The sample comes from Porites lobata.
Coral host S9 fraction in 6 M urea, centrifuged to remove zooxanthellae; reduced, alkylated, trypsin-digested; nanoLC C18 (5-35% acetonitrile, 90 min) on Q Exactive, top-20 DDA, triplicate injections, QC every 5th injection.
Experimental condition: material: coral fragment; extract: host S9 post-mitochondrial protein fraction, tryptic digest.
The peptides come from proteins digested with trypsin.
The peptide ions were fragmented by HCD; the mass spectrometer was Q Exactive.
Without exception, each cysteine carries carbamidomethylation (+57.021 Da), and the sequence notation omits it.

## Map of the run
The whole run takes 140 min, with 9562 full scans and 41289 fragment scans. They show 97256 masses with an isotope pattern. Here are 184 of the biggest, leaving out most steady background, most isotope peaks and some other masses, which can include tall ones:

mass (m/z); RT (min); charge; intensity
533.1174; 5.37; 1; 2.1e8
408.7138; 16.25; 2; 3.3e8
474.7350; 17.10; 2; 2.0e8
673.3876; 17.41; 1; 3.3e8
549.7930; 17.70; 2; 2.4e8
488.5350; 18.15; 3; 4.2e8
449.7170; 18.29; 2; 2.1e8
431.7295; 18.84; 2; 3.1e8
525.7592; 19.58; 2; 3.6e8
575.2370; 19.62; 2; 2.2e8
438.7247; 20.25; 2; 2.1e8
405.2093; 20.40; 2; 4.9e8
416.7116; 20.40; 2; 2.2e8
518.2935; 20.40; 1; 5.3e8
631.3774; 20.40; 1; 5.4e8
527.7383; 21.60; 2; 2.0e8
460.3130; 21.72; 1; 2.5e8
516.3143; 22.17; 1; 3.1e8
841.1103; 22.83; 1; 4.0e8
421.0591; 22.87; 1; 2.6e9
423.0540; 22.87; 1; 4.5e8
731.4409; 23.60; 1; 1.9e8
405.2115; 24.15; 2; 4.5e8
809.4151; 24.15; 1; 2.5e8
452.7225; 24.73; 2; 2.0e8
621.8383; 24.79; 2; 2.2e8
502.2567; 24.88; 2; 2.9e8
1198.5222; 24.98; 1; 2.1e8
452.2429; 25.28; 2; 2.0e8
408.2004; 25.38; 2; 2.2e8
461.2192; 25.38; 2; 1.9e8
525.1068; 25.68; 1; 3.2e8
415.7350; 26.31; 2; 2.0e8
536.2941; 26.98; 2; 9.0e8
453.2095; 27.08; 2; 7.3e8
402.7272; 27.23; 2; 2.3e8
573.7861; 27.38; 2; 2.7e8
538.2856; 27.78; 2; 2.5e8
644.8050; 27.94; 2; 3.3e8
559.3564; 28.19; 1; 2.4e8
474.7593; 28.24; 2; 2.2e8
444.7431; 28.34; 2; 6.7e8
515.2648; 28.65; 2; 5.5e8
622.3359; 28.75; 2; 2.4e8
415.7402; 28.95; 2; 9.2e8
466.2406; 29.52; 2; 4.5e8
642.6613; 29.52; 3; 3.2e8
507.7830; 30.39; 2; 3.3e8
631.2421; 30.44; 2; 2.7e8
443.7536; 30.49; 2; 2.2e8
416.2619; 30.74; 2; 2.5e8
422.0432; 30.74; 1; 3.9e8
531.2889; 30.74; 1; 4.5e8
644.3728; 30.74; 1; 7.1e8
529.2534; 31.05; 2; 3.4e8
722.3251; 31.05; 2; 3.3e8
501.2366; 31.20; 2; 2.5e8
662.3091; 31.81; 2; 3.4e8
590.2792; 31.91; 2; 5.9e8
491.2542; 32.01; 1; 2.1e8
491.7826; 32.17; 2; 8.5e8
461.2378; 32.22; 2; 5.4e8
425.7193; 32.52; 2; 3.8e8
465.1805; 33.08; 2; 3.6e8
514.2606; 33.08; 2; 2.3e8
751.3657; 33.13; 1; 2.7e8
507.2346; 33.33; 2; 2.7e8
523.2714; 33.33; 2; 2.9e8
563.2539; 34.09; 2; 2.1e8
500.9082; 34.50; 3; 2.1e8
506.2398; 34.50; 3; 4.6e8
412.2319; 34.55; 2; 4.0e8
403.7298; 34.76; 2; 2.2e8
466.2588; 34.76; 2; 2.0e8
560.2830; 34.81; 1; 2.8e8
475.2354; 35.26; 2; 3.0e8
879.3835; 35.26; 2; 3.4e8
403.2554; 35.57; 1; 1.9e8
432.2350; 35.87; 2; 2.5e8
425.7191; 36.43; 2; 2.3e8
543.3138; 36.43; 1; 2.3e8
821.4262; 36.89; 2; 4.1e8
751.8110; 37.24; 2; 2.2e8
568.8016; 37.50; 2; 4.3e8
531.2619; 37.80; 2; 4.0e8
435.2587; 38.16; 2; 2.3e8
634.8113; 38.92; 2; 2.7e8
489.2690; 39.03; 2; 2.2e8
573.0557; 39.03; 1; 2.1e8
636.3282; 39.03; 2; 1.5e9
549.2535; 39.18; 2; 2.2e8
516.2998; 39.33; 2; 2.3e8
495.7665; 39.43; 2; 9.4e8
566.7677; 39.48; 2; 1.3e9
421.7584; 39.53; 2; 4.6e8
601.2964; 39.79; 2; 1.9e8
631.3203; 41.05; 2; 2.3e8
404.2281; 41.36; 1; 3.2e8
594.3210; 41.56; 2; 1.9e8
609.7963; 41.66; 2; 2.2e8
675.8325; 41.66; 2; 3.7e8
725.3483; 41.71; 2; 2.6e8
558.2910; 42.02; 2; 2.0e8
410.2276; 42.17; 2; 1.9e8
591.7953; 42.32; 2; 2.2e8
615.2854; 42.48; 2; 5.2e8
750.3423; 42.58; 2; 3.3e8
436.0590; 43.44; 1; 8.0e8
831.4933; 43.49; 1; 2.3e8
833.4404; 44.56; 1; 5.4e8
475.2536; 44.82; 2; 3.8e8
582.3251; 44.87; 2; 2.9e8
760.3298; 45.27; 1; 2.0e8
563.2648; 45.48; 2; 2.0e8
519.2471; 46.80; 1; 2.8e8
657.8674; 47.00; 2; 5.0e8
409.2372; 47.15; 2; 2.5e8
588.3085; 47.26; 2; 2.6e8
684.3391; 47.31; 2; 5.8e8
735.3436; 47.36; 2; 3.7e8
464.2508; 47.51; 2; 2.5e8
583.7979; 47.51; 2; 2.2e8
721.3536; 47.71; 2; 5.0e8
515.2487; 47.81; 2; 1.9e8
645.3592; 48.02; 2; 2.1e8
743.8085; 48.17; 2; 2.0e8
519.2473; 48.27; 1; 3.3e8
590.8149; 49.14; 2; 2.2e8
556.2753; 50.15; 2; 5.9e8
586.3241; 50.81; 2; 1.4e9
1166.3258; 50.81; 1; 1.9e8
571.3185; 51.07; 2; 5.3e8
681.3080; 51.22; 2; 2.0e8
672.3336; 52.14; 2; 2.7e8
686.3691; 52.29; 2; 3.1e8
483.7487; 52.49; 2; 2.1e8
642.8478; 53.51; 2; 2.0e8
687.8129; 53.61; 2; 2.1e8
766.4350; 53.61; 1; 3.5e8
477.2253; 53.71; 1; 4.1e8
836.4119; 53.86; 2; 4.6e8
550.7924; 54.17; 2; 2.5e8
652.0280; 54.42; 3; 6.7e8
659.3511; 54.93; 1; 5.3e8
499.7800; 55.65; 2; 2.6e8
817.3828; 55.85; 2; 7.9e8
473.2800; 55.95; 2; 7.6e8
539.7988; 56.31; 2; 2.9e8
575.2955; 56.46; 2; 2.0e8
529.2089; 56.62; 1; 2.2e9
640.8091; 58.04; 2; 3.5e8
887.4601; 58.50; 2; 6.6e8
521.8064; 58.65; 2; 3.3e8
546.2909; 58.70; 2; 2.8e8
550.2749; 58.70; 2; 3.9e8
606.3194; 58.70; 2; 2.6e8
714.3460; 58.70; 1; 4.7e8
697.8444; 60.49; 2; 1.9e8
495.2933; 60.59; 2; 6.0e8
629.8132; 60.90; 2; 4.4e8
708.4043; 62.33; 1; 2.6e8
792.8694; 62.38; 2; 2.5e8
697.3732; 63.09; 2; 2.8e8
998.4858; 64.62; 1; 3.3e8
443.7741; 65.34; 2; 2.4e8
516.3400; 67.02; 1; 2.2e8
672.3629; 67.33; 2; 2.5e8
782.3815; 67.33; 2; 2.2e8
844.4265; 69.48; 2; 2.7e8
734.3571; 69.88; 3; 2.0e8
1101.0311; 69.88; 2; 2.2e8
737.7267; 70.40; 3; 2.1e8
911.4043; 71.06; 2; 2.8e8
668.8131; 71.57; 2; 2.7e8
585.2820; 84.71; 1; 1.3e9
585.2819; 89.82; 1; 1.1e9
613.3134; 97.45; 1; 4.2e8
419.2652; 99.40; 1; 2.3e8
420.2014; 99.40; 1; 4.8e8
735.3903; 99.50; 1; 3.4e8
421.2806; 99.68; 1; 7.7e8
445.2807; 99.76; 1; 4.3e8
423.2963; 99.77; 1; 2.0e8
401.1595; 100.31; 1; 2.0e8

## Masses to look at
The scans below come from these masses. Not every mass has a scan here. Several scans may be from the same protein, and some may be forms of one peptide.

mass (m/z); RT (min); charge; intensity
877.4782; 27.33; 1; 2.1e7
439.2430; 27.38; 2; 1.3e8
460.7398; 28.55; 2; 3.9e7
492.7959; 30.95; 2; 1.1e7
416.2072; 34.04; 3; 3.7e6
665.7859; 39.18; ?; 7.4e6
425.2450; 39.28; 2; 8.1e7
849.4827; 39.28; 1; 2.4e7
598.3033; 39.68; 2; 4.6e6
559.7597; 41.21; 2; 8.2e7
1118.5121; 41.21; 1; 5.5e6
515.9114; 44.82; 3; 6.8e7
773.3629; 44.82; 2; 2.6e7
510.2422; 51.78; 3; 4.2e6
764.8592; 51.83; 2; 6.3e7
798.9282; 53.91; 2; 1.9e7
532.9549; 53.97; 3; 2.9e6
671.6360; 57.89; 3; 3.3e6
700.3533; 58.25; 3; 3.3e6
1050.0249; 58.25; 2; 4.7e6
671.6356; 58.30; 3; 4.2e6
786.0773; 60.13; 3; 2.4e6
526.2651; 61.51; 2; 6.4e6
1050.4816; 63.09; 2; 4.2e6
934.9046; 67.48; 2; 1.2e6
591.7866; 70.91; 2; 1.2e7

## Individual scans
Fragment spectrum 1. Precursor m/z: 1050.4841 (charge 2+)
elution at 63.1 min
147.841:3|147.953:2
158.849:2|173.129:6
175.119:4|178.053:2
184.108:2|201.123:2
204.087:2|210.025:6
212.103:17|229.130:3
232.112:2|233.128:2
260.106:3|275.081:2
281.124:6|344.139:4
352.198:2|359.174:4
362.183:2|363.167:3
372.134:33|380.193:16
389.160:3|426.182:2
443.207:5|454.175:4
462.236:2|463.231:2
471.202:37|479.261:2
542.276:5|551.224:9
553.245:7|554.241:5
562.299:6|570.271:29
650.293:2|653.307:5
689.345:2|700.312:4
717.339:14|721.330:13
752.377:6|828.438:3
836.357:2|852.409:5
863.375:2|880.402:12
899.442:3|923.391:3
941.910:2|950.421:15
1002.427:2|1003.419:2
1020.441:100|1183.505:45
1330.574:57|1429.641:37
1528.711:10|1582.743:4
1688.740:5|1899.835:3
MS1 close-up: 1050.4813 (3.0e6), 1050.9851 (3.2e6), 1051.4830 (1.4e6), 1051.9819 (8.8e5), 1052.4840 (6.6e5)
Candidate sequences:
  SIPNCVVFYPSDAVSCER (99%)
Assignments:
175.119,y1
551.224,y4
650.293,y5
721.330,y6
836.357,y7
923.391,y8
1020.441,y9
1183.505,y10
1330.574,y11
1429.641,y12
1528.711,y13
1688.740,y14
1899.835,y16
950.421,y16²⁺
201.123,b2
1002.427,y9-H2O
1003.419,y9-NH3
941.910,y16-NH3²⁺
554.241,b5-H2O
653.307,b6-H2O
752.377,b7-H2O
899.442,b8-H2O
173.129,a2
184.108,int PN-CO
212.103,int PN
232.112,int CV-CO
260.106,int CV
275.081,int NC
359.174,int CVV
372.134,int PNC
471.202,int PNCV
570.271,int PNCVV
717.339,int PNCVVF

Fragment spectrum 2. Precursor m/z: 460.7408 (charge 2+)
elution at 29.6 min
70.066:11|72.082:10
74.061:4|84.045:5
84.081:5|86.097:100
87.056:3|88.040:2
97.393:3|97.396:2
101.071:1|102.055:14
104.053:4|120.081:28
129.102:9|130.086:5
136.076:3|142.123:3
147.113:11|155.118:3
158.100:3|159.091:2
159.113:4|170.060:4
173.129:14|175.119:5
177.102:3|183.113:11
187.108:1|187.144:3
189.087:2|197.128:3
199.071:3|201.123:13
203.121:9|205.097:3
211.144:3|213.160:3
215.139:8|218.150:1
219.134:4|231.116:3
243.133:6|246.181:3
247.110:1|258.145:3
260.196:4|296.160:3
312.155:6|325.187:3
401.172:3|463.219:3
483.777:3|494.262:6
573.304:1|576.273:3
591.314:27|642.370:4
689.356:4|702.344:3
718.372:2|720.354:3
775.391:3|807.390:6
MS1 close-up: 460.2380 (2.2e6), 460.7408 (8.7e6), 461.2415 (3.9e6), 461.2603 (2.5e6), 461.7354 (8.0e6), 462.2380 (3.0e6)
Candidate sequences:
  LSEPPSYK (99%)
Assignments:
147.113,y1
494.262,y4
591.314,y5
296.160,y5²⁺
720.354,y6
807.390,y7
201.123,b2
129.102,y1-H2O
130.086,y1-NH3
573.304,y5-H2O
702.344,y6-H2O
183.113,b2-H2O
312.155,b3-H2O
173.129,a2
70.066,Imm-P
84.045,Imm-E-H2O
84.081,Imm-K-NH3
86.097,Imm-L/I
102.055,Imm-E
136.076,Imm-Y

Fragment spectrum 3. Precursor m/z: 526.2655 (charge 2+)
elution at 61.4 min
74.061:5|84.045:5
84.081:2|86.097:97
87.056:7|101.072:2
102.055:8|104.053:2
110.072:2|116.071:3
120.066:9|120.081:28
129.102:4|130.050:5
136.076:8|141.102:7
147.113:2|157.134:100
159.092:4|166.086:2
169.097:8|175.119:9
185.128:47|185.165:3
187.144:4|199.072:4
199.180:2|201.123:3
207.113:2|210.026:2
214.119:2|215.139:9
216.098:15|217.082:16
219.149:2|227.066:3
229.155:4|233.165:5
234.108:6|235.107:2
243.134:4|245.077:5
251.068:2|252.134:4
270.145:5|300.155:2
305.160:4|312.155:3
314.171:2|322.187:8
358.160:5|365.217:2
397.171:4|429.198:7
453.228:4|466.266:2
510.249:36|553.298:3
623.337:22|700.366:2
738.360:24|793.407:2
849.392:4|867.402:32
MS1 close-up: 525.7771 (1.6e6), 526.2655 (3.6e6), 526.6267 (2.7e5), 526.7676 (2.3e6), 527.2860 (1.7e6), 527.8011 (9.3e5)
Candidate sequences:
  ALEDIGMFR (99%)
Assignments:
175.119,y1
322.187,y2
453.228,y3
510.249,y4
623.337,y5
738.360,y6
867.402,y7
185.128,b2
314.171,b3
429.198,b4
305.160,y2-NH3
849.392,y7-H2O
157.134,a2
215.139,int LE-CO
217.082,int ED-CO
227.066,int ED-H2O
243.134,int LE
245.077,int ED
358.160,int LED
84.045,Imm-E-H2O
86.097,Imm-L/I
102.055,Imm-E
104.053,Imm-M
120.081,Imm-F

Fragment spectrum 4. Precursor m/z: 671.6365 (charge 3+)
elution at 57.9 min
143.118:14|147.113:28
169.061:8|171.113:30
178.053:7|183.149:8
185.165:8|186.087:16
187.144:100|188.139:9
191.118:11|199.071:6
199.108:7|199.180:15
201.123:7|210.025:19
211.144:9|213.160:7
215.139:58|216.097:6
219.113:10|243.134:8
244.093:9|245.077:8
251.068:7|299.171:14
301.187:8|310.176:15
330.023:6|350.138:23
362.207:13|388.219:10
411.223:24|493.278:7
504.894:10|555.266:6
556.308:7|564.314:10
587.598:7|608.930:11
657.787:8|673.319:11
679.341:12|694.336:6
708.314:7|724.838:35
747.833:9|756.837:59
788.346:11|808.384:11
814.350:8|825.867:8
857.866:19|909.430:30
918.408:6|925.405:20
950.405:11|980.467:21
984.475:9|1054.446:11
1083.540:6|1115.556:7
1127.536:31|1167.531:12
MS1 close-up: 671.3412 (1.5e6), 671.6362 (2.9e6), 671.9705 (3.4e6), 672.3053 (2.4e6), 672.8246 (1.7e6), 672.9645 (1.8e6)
Candidate sequences:
  LGQSDPTM[+15.9949]LEHDFDTYK (99%)
Assignments:
147.113,y1
310.176,y2
411.223,y3
673.319,y5
788.346,y6
925.405,y7
1054.446,y8
1167.531,y9
657.787,y10²⁺
708.314,y11²⁺
756.837,y12²⁺
814.350,y13²⁺
857.866,y14²⁺
950.405,y16²⁺
171.113,b2
299.171,b3
724.838,y12-CH4SO²⁺
747.833,y12-H2O²⁺
825.867,y14-CH4SO²⁺
918.408,y16-CH4SO²⁺
143.118,a2

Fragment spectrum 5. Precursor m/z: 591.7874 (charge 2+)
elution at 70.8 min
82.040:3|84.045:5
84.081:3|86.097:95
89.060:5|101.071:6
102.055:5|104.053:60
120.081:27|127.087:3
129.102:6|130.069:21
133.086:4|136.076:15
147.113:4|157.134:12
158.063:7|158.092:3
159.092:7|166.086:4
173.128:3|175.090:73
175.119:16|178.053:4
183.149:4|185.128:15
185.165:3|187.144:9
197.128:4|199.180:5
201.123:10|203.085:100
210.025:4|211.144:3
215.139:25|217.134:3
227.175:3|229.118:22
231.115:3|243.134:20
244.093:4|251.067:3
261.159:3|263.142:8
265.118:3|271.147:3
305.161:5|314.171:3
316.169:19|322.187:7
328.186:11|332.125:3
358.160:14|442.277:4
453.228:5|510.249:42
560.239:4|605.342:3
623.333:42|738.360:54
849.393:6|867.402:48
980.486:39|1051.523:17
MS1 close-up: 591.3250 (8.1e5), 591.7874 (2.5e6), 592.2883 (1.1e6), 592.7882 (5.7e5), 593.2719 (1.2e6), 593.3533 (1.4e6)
Against scan 3, this peptide measures about 131.04 Da heavier. The peaks in common include that scan's y1, y2, y3, y4, y5, y6 and y7. Shifted by that mass: that scan's b2 to 316.169 (b3 here), b4 to 560.239 (b5 here).
Candidate sequences:
  MALEDIGMFR (99%)
Assignments:
175.119,y1
322.187,y2
453.228,y3
510.249,y4
623.333,y5
738.360,y6
867.402,y7
980.486,y8
1051.523,y9
203.085,b2
316.169,b3
560.239,b5
158.092,y1-NH3
305.161,y2-NH3
849.393,y7-H2O
175.090,a2
157.134,int AL-CO
185.128,int AL
201.123,int DI-CO
215.139,int LE-CO
229.118,int DI
243.134,int LE
314.171,int ALE
358.160,int LED
84.045,Imm-E-H2O
86.097,Imm-L/I
102.055,Imm-E
104.053,Imm-M
120.081,Imm-F

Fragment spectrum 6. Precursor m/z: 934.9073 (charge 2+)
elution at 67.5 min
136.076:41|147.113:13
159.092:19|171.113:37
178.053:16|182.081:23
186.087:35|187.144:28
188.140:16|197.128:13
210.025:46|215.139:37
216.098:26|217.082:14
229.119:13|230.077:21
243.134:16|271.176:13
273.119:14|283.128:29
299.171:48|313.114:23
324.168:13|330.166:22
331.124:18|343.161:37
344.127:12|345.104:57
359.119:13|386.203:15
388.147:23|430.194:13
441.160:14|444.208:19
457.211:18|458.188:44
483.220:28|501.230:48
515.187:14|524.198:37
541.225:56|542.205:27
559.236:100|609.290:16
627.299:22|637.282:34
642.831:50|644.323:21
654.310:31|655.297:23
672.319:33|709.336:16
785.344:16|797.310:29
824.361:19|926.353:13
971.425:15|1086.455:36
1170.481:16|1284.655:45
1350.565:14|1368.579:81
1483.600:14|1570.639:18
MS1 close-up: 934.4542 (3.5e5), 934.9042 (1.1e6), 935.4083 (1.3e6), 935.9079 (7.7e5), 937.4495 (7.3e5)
Candidate sequences:
  LGQSDPTMLEHDFDTY (99%)
Assignments:
182.081,y1
283.128,y2
797.310,y6
926.353,y7
1170.481,y9
1368.579,y11
1483.600,y12
1570.639,y13
171.113,b2
299.171,b3
386.203,b4
501.230,b5
1350.565,y11-H2O
483.220,b5-H2O
271.176,a3
273.119,int GQS
313.114,int QSD-H2O
331.124,int QSD
388.147,int GQSD
515.187,int HDFD
709.336,int PTMLEH
136.076,Imm-Y

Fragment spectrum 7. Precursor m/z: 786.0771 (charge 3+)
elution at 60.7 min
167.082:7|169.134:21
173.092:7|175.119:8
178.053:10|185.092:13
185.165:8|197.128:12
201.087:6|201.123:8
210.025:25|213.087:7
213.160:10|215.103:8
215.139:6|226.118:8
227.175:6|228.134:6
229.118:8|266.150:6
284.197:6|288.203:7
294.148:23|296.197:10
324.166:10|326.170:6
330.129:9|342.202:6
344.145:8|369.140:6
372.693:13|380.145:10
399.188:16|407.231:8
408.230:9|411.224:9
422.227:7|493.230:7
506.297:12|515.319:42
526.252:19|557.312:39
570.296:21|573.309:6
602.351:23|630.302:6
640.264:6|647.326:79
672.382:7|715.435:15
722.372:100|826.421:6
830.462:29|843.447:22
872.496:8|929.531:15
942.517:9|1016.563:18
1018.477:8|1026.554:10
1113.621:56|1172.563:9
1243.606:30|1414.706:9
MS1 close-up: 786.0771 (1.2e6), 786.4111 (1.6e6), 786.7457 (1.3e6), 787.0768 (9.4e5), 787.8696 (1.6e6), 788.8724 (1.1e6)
Candidate sequences:
  HNLGPQPVVDDAP[+15.9949]AVDLSPGTIK (45%)
Assignments:
515.319,y5
602.351,y6
715.435,y7
830.462,y8
929.531,y9
1113.621,y11
557.312,y11²⁺
1414.706,y14
647.326,b6
324.166,b6²⁺
372.693,b7²⁺
843.447,b8
422.227,b8²⁺
942.517,b9
1172.563,b11
1243.606,b12
201.123,y4-NH3²⁺
630.302,b6-NH3
826.421,b8-NH3
169.134,int PV-CO
185.092,int AP[+15.9949]
197.128,int PV
215.103,int VD
215.139,int TI
226.118,int PQ
228.134,int NL
229.118,int DL
296.197,int PVV
330.129,int VDD
399.188,int P[+15.9949]AVD
411.224,int PVVD
526.252,int PVVDD

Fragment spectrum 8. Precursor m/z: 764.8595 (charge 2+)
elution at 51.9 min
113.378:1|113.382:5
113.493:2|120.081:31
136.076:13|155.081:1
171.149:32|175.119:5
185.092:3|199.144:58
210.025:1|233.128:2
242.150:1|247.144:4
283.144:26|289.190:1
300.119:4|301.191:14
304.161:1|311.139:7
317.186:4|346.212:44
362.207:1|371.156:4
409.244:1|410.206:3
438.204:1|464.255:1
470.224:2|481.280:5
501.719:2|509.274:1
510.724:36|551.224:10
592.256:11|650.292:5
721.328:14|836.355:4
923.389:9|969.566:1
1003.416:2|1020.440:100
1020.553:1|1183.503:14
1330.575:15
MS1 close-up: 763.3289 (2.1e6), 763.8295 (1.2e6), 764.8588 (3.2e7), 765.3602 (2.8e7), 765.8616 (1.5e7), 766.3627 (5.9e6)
Relative to scan 1, this peptide measures about 571.25 Da lighter. The peaks in common include scan 1's y4, y5, y6, y7, y8, y9, y10 and y11.
Candidate sequences:
  VVFYPSDAVSCER (99%)
Assignments:
175.119,y1
304.161,y2
551.224,y4
650.292,y5
721.328,y6
836.355,y7
923.389,y8
1020.440,y9
510.724,y9²⁺
1183.503,y10
592.256,y10²⁺
1330.575,y11
199.144,b2
346.212,b3
509.274,b4
1003.416,y9-NH3
501.719,y9-H2O²⁺
171.149,a2
481.280,a4
185.092,int PS
247.144,int VF
283.144,int FY-CO
300.119,int PSD
311.139,int FY
371.156,int PSDA
410.206,int VFY
470.224,int PSDAV
120.081,Imm-F
136.076,Imm-Y

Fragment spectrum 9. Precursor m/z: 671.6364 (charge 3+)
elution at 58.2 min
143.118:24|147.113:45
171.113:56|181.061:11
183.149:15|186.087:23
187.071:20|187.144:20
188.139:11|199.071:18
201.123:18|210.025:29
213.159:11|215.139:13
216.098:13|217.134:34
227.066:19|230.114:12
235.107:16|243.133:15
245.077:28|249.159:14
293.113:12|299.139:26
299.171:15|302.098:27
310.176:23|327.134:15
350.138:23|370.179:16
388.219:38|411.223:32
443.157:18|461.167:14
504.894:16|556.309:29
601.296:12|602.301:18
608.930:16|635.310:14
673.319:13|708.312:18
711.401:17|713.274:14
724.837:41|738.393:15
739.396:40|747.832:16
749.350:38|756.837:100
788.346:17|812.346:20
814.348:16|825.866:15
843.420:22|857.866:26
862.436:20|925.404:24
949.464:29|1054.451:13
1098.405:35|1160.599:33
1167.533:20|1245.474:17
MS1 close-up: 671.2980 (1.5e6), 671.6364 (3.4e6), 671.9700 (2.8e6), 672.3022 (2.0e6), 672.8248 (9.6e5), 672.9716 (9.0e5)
The same precursor as scan 4 and at about the same time. Recurring here: that scan's y6, y7, y8, y9, y11²⁺, y12²⁺, y13²⁺ and y14²⁺.
Candidate sequences:
  LGQSDPTM[+15.9949]LEHDFDTYK (99%)
Assignments:
147.113,y1
310.176,y2
411.223,y3
673.319,y5
788.346,y6
925.404,y7
1054.451,y8
1167.533,y9
708.312,y11²⁺
756.837,y12²⁺
814.348,y13²⁺
857.866,y14²⁺
171.113,b2
299.171,b3
724.837,y12-CH4SO²⁺
747.832,y12-H2O²⁺
825.866,y14-CH4SO²⁺
143.118,a2
461.167,int DPTM[+15.9949]

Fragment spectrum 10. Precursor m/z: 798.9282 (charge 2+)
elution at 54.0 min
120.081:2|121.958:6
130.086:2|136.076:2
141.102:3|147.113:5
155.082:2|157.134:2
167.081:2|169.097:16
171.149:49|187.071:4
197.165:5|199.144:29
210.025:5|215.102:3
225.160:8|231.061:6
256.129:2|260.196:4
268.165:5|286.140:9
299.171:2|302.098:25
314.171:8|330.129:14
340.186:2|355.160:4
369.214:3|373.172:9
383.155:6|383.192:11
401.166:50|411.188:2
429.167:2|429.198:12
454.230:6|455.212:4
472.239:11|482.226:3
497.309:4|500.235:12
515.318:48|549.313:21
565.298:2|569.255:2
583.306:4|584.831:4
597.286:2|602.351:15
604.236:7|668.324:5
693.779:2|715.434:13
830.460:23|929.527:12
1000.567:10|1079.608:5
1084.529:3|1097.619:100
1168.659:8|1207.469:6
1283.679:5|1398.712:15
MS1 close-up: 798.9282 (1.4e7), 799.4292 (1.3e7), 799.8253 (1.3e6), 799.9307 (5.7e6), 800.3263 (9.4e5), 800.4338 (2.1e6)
Candidate sequences:
  VVDDAPAVDLSPGTIK (99%)
Assignments:
147.113,y1
260.196,y2
515.318,y5
602.351,y6
715.434,y7
830.460,y8
929.527,y9
1000.567,y10
1097.619,y11
549.313,y11²⁺
1168.659,y12
584.831,y12²⁺
1283.679,y13
1398.712,y14
199.144,b2
314.171,b3
429.198,b4
500.235,b5
597.286,b6
668.324,b7
130.086,y1-NH3
497.309,y5-H2O
1079.608,y11-H2O
411.188,b4-H2O
482.226,b5-H2O
171.149,a2
472.239,a5
141.102,int AP-CO
155.082,int PG
169.097,int AP
187.071,int DA
215.102,int VD
231.061,int DD
256.129,int PGT
268.165,int PAV
286.140,int AVD
302.098,int DDA
330.129,int VDD
355.160,int DAPA
369.214,int PGTI
383.192,int PAVD
401.166,int VDDA
583.306,int PAVDLS

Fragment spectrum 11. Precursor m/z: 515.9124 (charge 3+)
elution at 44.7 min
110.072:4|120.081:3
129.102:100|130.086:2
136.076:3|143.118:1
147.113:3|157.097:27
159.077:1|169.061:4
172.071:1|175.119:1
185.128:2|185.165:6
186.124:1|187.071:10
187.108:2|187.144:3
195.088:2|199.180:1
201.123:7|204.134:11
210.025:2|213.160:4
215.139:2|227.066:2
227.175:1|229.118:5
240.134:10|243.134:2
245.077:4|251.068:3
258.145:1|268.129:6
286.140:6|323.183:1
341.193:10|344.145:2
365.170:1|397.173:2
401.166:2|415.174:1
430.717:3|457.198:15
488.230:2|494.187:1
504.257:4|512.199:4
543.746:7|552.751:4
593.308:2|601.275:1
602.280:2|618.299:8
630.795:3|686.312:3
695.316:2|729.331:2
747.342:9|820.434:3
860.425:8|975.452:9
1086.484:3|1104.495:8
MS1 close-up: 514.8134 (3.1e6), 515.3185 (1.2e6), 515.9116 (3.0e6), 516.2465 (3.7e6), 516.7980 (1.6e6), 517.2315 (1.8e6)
Candidate sequences:
  GVEGVEDLENYHGK (99%)
Assignments:
147.113,y1
204.134,y2
341.193,y3
504.257,y4
618.299,y5
747.342,y6
860.425,y7
430.717,y7²⁺
975.452,y8
488.230,y8²⁺
1104.495,y9
552.751,y9²⁺
602.280,y10²⁺
630.795,y11²⁺
695.316,y12²⁺
157.097,b2
286.140,b3
130.086,y1-NH3
186.124,y2-H2O
187.108,y2-NH3
323.183,y3-H2O
601.275,y5-NH3
729.331,y6-H2O
365.170,y6-H2O²⁺
1086.484,y9-H2O
543.746,y9-H2O²⁺
268.129,b3-H2O
129.102,a2
258.145,a3
159.077,int EG-CO
169.061,int EG-H2O
187.071,int EG
195.088,int HG
201.123,int VE-CO
215.139,int LE-CO
227.066,int ED-H2O
229.118,int VE
243.134,int LE
245.077,int ED
344.145,int VED
401.166,int GVED
415.174,int NYH
110.072,Imm-H
136.076,Imm-Y

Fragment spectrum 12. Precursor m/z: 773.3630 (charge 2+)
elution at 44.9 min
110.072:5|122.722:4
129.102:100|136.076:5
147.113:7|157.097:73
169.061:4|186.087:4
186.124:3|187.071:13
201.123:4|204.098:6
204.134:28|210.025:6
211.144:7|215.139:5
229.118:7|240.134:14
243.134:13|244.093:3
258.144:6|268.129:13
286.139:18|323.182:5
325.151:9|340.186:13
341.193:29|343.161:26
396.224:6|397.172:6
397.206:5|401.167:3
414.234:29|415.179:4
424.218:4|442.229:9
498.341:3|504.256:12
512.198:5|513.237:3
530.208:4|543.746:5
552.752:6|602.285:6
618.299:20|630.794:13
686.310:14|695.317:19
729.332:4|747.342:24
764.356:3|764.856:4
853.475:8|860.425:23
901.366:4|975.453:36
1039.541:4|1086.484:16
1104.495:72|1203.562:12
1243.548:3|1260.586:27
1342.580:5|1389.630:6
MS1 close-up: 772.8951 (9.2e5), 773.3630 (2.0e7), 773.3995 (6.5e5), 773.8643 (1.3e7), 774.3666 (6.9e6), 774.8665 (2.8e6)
Same neutral mass as scan 11, in a different charge state and at about the same time. Shared peaks include scan 11's y6, y7, y8, y9, y9²⁺, y10²⁺, y11²⁺ and y12²⁺.
Candidate sequences:
  GVEGVEDLENYHGK (99%)
Assignments:
147.113,y1
204.134,y2
341.193,y3
504.256,y4
618.299,y5
747.342,y6
860.425,y7
975.453,y8
1104.495,y9
552.752,y9²⁺
1203.562,y10
602.285,y10²⁺
1260.586,y11
630.794,y11²⁺
1389.630,y12
695.317,y12²⁺
157.097,b2
286.139,b3
343.161,b4
442.229,b5
1342.580,b12
186.124,y2-H2O
323.182,y3-H2O
729.332,y6-H2O
1086.484,y9-H2O
543.746,y9-H2O²⁺
1243.548,y11-NH3
268.129,b3-H2O
325.151,b4-H2O
424.218,b5-H2O
129.102,a2
258.144,a3
414.234,a5
764.356,precursor-H2O²⁺
764.856,precursor-NH3²⁺
169.061,int EG-H2O
187.071,int EG
201.123,int VE-CO
215.139,int LE-CO
229.118,int VE
243.134,int LE
244.093,int EN
401.167,int GVED
415.179,int EGVE
110.072,Imm-H
136.076,Imm-Y

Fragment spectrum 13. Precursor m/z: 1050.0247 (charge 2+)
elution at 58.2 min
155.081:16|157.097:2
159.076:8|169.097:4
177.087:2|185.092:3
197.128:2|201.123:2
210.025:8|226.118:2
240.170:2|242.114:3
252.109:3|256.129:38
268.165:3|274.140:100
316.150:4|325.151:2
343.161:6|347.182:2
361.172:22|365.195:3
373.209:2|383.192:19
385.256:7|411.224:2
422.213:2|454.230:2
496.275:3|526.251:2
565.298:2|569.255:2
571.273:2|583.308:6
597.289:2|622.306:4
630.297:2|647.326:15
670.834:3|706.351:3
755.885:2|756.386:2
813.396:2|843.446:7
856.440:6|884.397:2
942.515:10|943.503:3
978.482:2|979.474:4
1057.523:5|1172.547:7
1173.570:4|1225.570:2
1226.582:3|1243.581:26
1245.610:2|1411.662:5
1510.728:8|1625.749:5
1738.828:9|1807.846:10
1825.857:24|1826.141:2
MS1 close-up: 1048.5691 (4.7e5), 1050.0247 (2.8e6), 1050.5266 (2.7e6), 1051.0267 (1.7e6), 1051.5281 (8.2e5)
Candidate sequences:
  HNLGPQPVVDDAPAVDLSPGT (99%)
Assignments:
177.087,y2
274.140,y3
361.172,y4
856.440,y9
252.109,b2
365.195,b3
422.213,b4
647.326,b6
843.446,b8
942.515,b9
622.306,b12²⁺
670.834,b13²⁺
706.351,b14²⁺
755.885,b15²⁺
813.396,b16²⁺
159.076,y2-H2O
256.129,y3-H2O
343.161,y4-H2O
571.273,y6-H2O
347.182,b3-H2O
630.297,b6-NH3
1226.582,b12-NH3
155.081,int GP
157.097,int SP-CO
169.097,int AP
185.092,int SP
197.128,int PV
201.123,int LS
226.118,int PQ
242.114,int SPG
268.165,int LGP
316.150,int DLS
383.192,int PAVD
411.224,int PVVD
496.275,int PAVDL
526.251,int PVVDD
583.308,int PAVDLS
597.289,int PVVDDA
756.386,b15²⁺+i

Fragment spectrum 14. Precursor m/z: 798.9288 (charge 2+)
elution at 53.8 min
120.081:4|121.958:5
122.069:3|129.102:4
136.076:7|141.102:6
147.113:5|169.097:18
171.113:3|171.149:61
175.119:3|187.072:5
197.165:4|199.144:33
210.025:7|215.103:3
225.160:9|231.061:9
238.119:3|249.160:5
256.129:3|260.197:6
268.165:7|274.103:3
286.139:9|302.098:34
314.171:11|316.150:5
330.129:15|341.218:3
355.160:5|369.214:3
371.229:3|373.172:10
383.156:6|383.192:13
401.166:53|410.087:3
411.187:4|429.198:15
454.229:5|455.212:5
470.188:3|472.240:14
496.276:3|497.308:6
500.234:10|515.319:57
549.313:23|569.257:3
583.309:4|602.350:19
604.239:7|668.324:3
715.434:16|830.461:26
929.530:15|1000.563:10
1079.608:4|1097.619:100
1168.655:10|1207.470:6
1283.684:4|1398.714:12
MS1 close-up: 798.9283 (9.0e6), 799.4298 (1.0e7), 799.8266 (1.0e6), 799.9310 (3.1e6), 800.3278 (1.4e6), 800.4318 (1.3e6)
The same precursor as scan 10 and at about the same time. Shared peaks include that scan's y8, y9, y10, y11, y11²⁺, y12, y13 and y14.
Candidate sequences:
  VVDDAPAVDLSPGTIK (99%)
Assignments:
147.113,y1
260.197,y2
515.319,y5
602.350,y6
715.434,y7
830.461,y8
929.530,y9
1000.563,y10
1097.619,y11
549.313,y11²⁺
1168.655,y12
1283.684,y13
1398.714,y14
199.144,b2
314.171,b3
429.198,b4
500.234,b5
668.324,b7
129.102,y1-H2O
497.308,y5-H2O
1079.608,y11-H2O
411.187,b4-H2O
171.149,a2
472.240,a5
141.102,int AP-CO
169.097,int AP
171.113,int AV
187.072,int DA
215.103,int VD
231.061,int DD
238.119,int PGT-H2O
256.129,int PGT
268.165,int PAV
286.139,int AVD
302.098,int DDA
316.150,int DLS
330.129,int VDD
355.160,int DAPA
369.214,int PGTI
383.192,int PAVD
401.166,int VDDA
496.276,int PAVDL
583.309,int PAVDLS

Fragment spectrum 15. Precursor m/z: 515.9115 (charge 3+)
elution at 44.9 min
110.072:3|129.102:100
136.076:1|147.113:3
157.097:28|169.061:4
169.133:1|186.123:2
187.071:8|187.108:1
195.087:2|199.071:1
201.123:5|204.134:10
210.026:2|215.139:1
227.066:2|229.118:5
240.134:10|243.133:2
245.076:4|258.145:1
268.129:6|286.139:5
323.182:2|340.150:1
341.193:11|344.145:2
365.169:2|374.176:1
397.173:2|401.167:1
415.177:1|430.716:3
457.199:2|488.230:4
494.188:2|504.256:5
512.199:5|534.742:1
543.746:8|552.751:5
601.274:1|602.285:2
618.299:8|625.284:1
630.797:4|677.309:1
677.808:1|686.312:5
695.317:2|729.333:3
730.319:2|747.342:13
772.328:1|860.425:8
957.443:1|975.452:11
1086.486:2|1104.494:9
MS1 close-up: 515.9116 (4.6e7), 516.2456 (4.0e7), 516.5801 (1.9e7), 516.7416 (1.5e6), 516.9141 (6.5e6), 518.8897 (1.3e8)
Same neutral mass as scan 12, in a different charge state and at about the same time. The peaks in common include scan 12's y6, y7, y8, y9, y9²⁺, y10²⁺, y11²⁺ and y12²⁺.
Candidate sequences:
  GVEGVEDLENYHGK (99%)
Assignments:
147.113,y1
204.134,y2
341.193,y3
504.256,y4
618.299,y5
747.342,y6
374.176,y6²⁺
860.425,y7
430.716,y7²⁺
975.452,y8
488.230,y8²⁺
1104.494,y9
552.751,y9²⁺
602.285,y10²⁺
630.797,y11²⁺
695.317,y12²⁺
157.097,b2
286.139,b3
186.123,y2-H2O
187.108,y2-NH3
323.182,y3-H2O
601.274,y5-NH3
729.333,y6-H2O
730.319,y6-NH3
365.169,y6-H2O²⁺
957.443,y8-H2O
1086.486,y9-H2O
543.746,y9-H2O²⁺
268.129,b3-H2O
129.102,a2
258.145,a3
169.061,int EG-H2O
187.071,int EG
195.087,int HG
201.123,int VE-CO
215.139,int LE-CO
227.066,int ED-H2O
229.118,int VE
243.133,int LE
245.076,int ED
344.145,int VED
401.167,int GVED
110.072,Imm-H
136.076,Imm-Y

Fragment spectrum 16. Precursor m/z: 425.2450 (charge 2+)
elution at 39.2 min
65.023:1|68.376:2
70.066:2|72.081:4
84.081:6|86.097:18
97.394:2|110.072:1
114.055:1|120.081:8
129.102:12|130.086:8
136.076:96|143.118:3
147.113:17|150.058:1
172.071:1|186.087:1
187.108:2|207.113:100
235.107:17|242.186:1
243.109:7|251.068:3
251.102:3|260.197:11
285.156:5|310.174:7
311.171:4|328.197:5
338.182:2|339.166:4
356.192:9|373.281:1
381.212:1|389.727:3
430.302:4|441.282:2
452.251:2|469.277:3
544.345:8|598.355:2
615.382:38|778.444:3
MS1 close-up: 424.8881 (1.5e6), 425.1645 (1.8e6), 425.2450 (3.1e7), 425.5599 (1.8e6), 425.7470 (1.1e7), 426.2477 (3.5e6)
Candidate sequences:
  AYANGLIK (99%)
Assignments:
147.113,y1
260.197,y2
373.281,y3
430.302,y4
544.345,y5
615.382,y6
778.444,y7
389.727,y7²⁺
235.107,b2
129.102,y1-H2O
130.086,y1-NH3
242.186,y2-H2O
598.355,y6-NH3
381.212,y7-NH3²⁺
207.113,a2
172.071,int NG
186.087,int AN
243.109,int ANG
285.156,int NGL
356.192,int ANGL
84.081,Imm-K-NH3
86.097,Imm-L/I
136.076,Imm-Y

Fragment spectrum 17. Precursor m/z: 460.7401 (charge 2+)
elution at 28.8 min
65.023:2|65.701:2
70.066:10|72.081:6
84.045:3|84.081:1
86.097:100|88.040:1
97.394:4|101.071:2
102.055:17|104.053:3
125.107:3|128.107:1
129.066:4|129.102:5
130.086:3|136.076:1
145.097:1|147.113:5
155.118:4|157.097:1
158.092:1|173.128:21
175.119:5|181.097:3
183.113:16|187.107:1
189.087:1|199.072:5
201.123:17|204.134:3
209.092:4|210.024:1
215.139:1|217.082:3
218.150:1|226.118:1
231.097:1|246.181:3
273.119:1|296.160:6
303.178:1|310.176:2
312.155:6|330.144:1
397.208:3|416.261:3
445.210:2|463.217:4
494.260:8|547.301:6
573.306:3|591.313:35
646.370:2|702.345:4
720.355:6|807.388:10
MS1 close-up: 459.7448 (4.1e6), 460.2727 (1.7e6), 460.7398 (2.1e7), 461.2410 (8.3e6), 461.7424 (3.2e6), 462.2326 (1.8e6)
Same precursor as scan 2. The peaks in common include scan 2's b2, y1, y4, y5, y5²⁺, y6 and y7.
Candidate sequences:
  LSEPPSYK (99%)
Assignments:
147.113,y1
310.176,y2
397.208,y3
494.260,y4
591.313,y5
296.160,y5²⁺
720.355,y6
807.388,y7
201.123,b2
129.102,y1-H2O
130.086,y1-NH3
573.306,y5-H2O
702.345,y6-H2O
183.113,b2-H2O
312.155,b3-H2O
173.128,a2
189.087,int SE-CO
199.072,int SE-H2O
217.082,int SE
445.210,int PPSY
70.066,Imm-P
84.045,Imm-E-H2O
84.081,Imm-K-NH3
86.097,Imm-L/I
102.055,Imm-E
136.076,Imm-Y

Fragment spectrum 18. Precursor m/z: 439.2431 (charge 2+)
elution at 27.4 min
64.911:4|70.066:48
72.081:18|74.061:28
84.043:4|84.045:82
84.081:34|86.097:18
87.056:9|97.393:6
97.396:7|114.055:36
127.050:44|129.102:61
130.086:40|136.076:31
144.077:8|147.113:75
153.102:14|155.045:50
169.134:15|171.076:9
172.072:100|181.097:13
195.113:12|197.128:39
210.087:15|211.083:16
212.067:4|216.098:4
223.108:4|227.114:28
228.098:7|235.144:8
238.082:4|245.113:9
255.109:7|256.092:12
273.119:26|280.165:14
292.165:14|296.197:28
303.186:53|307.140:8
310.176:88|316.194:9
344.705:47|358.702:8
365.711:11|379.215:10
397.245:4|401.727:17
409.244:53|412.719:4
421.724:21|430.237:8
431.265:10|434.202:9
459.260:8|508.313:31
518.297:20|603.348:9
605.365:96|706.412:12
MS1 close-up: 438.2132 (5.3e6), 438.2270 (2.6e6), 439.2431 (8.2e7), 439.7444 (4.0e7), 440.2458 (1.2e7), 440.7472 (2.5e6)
Candidate sequences:
  GNTPVVYK (99%)
Assignments:
147.113,y1
310.176,y2
409.244,y3
508.313,y4
605.365,y5
303.186,y5²⁺
706.412,y6
172.072,b2
273.119,b3
129.102,y1-H2O
130.086,y1-NH3
292.165,y2-H2O
344.705,y6-H2O²⁺
401.727,y7-H2O²⁺
155.045,b2-NH3
255.109,b3-H2O
256.092,b3-NH3
144.077,a2
430.237,precursor-H2O²⁺
169.134,int PV-CO
197.128,int PV
216.098,int NT
296.197,int PVV
397.245,int TPVV
459.260,int PVVY
70.066,Imm-P
72.081,Imm-V
74.061,Imm-T
84.081,Imm-K-NH3
87.056,Imm-N
136.076,Imm-Y

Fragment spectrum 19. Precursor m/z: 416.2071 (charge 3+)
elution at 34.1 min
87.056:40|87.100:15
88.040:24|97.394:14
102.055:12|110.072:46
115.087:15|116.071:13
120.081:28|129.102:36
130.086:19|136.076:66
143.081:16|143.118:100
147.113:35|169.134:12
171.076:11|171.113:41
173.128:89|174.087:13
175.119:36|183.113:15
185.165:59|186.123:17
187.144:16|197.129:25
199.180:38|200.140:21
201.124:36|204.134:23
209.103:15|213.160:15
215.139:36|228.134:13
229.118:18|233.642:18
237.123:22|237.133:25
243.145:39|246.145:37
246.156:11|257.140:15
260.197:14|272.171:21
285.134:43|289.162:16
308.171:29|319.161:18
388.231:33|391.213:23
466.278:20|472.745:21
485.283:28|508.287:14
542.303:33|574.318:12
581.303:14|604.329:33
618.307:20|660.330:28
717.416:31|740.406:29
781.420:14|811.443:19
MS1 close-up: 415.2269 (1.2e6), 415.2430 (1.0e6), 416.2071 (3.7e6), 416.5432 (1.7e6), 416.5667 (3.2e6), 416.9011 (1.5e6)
Candidate sequences:
  NSTYSLDYRK (99%)
Assignments:
147.113,y1
466.278,y3
233.642,y3²⁺
581.303,y4
781.420,y6
391.213,y6²⁺
472.745,y7²⁺
129.102,y1-H2O
130.086,y1-NH3
87.056,a1
174.087,a2
88.040,Imm-D
136.076,Imm-Y
Apparently also in the isolation window: SLVHAPTGPVNR/3 at m/z 416.57, with y1 175.119, b2 201.124, y2 289.162, y3 388.231, y4 485.283, b5 508.287, y5 542.303, y7 740.406, y8 811.443

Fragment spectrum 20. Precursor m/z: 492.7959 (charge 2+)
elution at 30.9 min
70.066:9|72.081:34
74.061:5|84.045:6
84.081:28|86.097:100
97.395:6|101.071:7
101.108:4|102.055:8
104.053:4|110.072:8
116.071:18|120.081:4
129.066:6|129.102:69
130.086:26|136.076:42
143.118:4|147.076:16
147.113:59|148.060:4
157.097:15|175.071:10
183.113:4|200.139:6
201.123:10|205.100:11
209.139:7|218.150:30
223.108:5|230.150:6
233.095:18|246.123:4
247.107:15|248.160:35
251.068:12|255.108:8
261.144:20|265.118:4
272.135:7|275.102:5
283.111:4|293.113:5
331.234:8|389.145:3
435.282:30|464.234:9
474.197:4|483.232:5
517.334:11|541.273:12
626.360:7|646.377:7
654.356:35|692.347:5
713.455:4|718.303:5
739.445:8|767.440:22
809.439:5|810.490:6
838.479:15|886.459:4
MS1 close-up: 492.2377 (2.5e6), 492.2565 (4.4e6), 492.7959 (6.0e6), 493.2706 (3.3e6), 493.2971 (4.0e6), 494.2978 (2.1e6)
Candidate sequences:
  DRPTAILAK (99%)
Assignments:
147.113,y1
218.150,y2
331.234,y3
713.455,y7
435.282,y8²⁺
272.135,b2
541.273,b5
654.356,b6
767.440,b7
838.479,b8
129.102,y1-H2O
130.086,y1-NH3
200.139,y2-H2O
201.123,y2-NH3
255.108,b2-NH3
626.360,a6
739.445,a7
70.066,Imm-P
74.061,Imm-T
84.081,Imm-K-NH3
86.097,Imm-L/I
101.108,Imm-K

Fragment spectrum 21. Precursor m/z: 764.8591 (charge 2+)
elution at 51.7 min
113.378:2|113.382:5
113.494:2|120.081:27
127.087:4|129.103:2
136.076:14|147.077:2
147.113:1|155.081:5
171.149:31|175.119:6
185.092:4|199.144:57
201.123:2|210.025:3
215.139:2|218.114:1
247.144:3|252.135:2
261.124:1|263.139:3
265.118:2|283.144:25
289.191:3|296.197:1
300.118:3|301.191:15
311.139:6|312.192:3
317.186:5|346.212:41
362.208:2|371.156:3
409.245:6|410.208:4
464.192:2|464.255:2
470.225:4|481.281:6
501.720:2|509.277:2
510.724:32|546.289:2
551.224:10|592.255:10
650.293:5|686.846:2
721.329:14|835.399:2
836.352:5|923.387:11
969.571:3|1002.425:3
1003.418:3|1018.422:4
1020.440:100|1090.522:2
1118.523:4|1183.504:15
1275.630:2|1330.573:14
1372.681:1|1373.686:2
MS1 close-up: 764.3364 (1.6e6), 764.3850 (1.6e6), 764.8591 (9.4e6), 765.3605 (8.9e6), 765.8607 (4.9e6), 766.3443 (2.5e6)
The same precursor as scan 8 and at about the same time. Shared peaks include that scan's y6, y7, y8, y9, y9²⁺, y10, y10²⁺ and y11.
Candidate sequences:
  VVFYPSDAVSCER (99%)
Assignments:
175.119,y1
464.192,y3
551.224,y4
650.293,y5
721.329,y6
836.352,y7
923.387,y8
1020.440,y9
510.724,y9²⁺
1183.504,y10
592.255,y10²⁺
1330.573,y11
199.144,b2
346.212,b3
509.277,b4
1002.425,y9-H2O
1003.418,y9-NH3
501.720,y9-H2O²⁺
171.149,a2
481.281,a4
185.092,int PS
247.144,int VF
261.124,int YP
283.144,int FY-CO
300.118,int PSD
311.139,int FY
371.156,int PSDA
410.208,int VFY
470.225,int PSDAV
120.081,Imm-F
136.076,Imm-Y

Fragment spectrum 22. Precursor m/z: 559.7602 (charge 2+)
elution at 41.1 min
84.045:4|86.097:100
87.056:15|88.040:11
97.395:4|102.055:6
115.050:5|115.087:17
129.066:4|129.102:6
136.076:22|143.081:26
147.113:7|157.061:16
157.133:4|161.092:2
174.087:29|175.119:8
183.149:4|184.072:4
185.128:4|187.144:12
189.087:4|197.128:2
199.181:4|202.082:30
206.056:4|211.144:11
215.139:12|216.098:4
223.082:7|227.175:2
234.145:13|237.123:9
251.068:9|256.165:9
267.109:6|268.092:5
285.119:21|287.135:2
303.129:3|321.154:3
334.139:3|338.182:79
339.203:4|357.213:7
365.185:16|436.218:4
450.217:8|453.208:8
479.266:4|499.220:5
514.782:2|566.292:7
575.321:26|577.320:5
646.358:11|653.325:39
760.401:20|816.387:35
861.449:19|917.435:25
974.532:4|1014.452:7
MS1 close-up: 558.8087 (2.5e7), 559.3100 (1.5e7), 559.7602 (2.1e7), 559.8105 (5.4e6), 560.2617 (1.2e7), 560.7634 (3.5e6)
Against scan 19, this peptide measures about 128.09 Da lighter. Moved by the same mass: that scan's y3 to 338.182 (y2 here), y4 to 453.208 (y3 here), y6 to 653.325 (y5 here).
Candidate sequences:
  NSTYSLDYR (99%)
Assignments:
175.119,y1
338.182,y2
453.208,y3
566.292,y4
653.325,y5
816.387,y6
917.435,y7
202.082,b2
303.129,b3
321.154,y2-NH3
450.217,y7-H2O²⁺
184.072,b2-H2O
285.119,b3-H2O
87.056,a1
174.087,a2
161.092,int ST-CO
189.087,int ST
86.097,Imm-L/I
88.040,Imm-D
136.076,Imm-Y
Apparently also in the isolation window: AALTNAPIMSK/2 at m/z 558.81, with b2 143.081, y1 147.113, y2 234.145, b3 256.165, b4 357.213, y3 365.185, y5 575.321, y6 646.358, y7 760.401, y8 861.449, y9 974.532

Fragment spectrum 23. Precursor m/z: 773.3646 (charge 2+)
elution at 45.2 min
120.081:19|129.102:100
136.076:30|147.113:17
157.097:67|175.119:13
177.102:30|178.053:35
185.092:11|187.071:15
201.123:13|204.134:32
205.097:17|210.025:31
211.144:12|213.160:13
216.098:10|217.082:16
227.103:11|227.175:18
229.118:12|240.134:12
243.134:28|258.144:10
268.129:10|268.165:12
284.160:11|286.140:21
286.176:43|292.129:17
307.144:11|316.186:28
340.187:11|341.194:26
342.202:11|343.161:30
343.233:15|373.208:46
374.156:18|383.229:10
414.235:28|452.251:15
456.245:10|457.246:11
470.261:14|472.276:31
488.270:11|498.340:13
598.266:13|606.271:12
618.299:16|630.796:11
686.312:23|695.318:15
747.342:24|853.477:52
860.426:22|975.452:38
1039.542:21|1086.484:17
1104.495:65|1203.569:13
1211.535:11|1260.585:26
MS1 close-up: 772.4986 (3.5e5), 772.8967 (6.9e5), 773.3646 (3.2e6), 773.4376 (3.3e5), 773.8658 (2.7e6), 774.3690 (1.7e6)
The same neutral mass as scan 11, in a different charge state and at about the same time. Recurring here: that scan's y3, y5, y6, y7, y8, y9, y11²⁺ and y12²⁺.
Candidate sequences:
  GVEGVEDLENYHGK (99%)
Assignments:
147.113,y1
204.134,y2
341.194,y3
618.299,y5
747.342,y6
860.426,y7
975.452,y8
1104.495,y9
1203.569,y10
1260.585,y11
630.796,y11²⁺
695.318,y12²⁺
157.097,b2
286.140,b3
343.161,b4
1086.484,y9-H2O
268.129,b3-H2O
129.102,a2
258.144,a3
187.071,int EG
201.123,int VE-CO
229.118,int VE
243.134,int LE
136.076,Imm-Y

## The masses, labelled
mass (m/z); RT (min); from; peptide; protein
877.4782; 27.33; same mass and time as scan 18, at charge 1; GNTPVVYK; Transketolase (A0ABN8REJ6)
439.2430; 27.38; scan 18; GNTPVVYK; Transketolase (A0ABN8REJ6)
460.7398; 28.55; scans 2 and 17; LSEPPSYK; Transketolase (A0ABN8REJ6)
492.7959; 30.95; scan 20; DRPTAILAK; Transketolase (A0ABN8REJ6)
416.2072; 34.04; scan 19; NSTYSLDYRK; Transketolase (A0ABN8REJ6)
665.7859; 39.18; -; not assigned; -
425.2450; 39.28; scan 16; AYANGLIK; Transketolase (A0ABN8REJ6)
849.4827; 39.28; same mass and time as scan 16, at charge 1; AYANGLIK; Transketolase (A0ABN8REJ6)
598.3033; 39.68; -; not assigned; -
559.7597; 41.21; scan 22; NSTYSLDYR; Transketolase (A0ABN8REJ6)
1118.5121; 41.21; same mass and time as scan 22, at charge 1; NSTYSLDYR; Transketolase (A0ABN8REJ6)
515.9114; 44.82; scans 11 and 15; GVEGVEDLENYHGK; Transketolase (A0ABN8REJ6)
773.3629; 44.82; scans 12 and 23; GVEGVEDLENYHGK; Transketolase (A0ABN8REJ6)
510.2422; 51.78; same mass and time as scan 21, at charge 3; VVFYPSDAVSCER; Transketolase (A0ABN8REJ6)
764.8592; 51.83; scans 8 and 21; VVFYPSDAVSCER; Transketolase (A0ABN8REJ6)
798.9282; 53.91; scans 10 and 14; VVDDAPAVDLSPGTIK; Transketolase (A0ABN8REJ6)
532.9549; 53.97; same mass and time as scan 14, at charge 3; VVDDAPAVDLSPGTIK; Transketolase (A0ABN8REJ6)
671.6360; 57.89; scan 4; LGQSDPTM[+15.9949]LEHDFDTYK; Transketolase (A0ABN8REJ6)
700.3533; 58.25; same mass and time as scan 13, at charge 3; HNLGPQPVVDDAPAVDLSPGT; Transketolase (A0ABN8REJ6)
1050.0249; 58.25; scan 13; HNLGPQPVVDDAPAVDLSPGT; Transketolase (A0ABN8REJ6)
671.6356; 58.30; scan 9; LGQSDPTM[+15.9949]LEHDFDTYK; Transketolase (A0ABN8REJ6)
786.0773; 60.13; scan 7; HNLGPQPVVDDAP[+15.9949]AVDLSPGTIK (only a guess); Transketolase (A0ABN8REJ6), if the peptide is right
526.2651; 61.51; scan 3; ALEDIGMFR; Transketolase (A0ABN8REJ6)
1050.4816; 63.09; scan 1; SIPNCVVFYPSDAVSCER; Transketolase (A0ABN8REJ6)
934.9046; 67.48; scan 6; LGQSDPTMLEHDFDTY; Transketolase (A0ABN8REJ6)
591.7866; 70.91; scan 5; MALEDIGMFR; Transketolase (A0ABN8REJ6)

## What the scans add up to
- Scans 1, 2, 3, 4, 5, 6, 8, 9, 10, 11, 12, 13, 14, 15, 16, 17, 18, 19, 20, 21, 22 and 23: 15 peptides of Transketolase (PLOB_00019217, A0ABN8REJ6). These scans cover residues 190-206, 239-247, 253-266, 288-318, 328-335, 352-361, 437-464 and 483-490 of its 627 residues. Scan 7 may belong here too.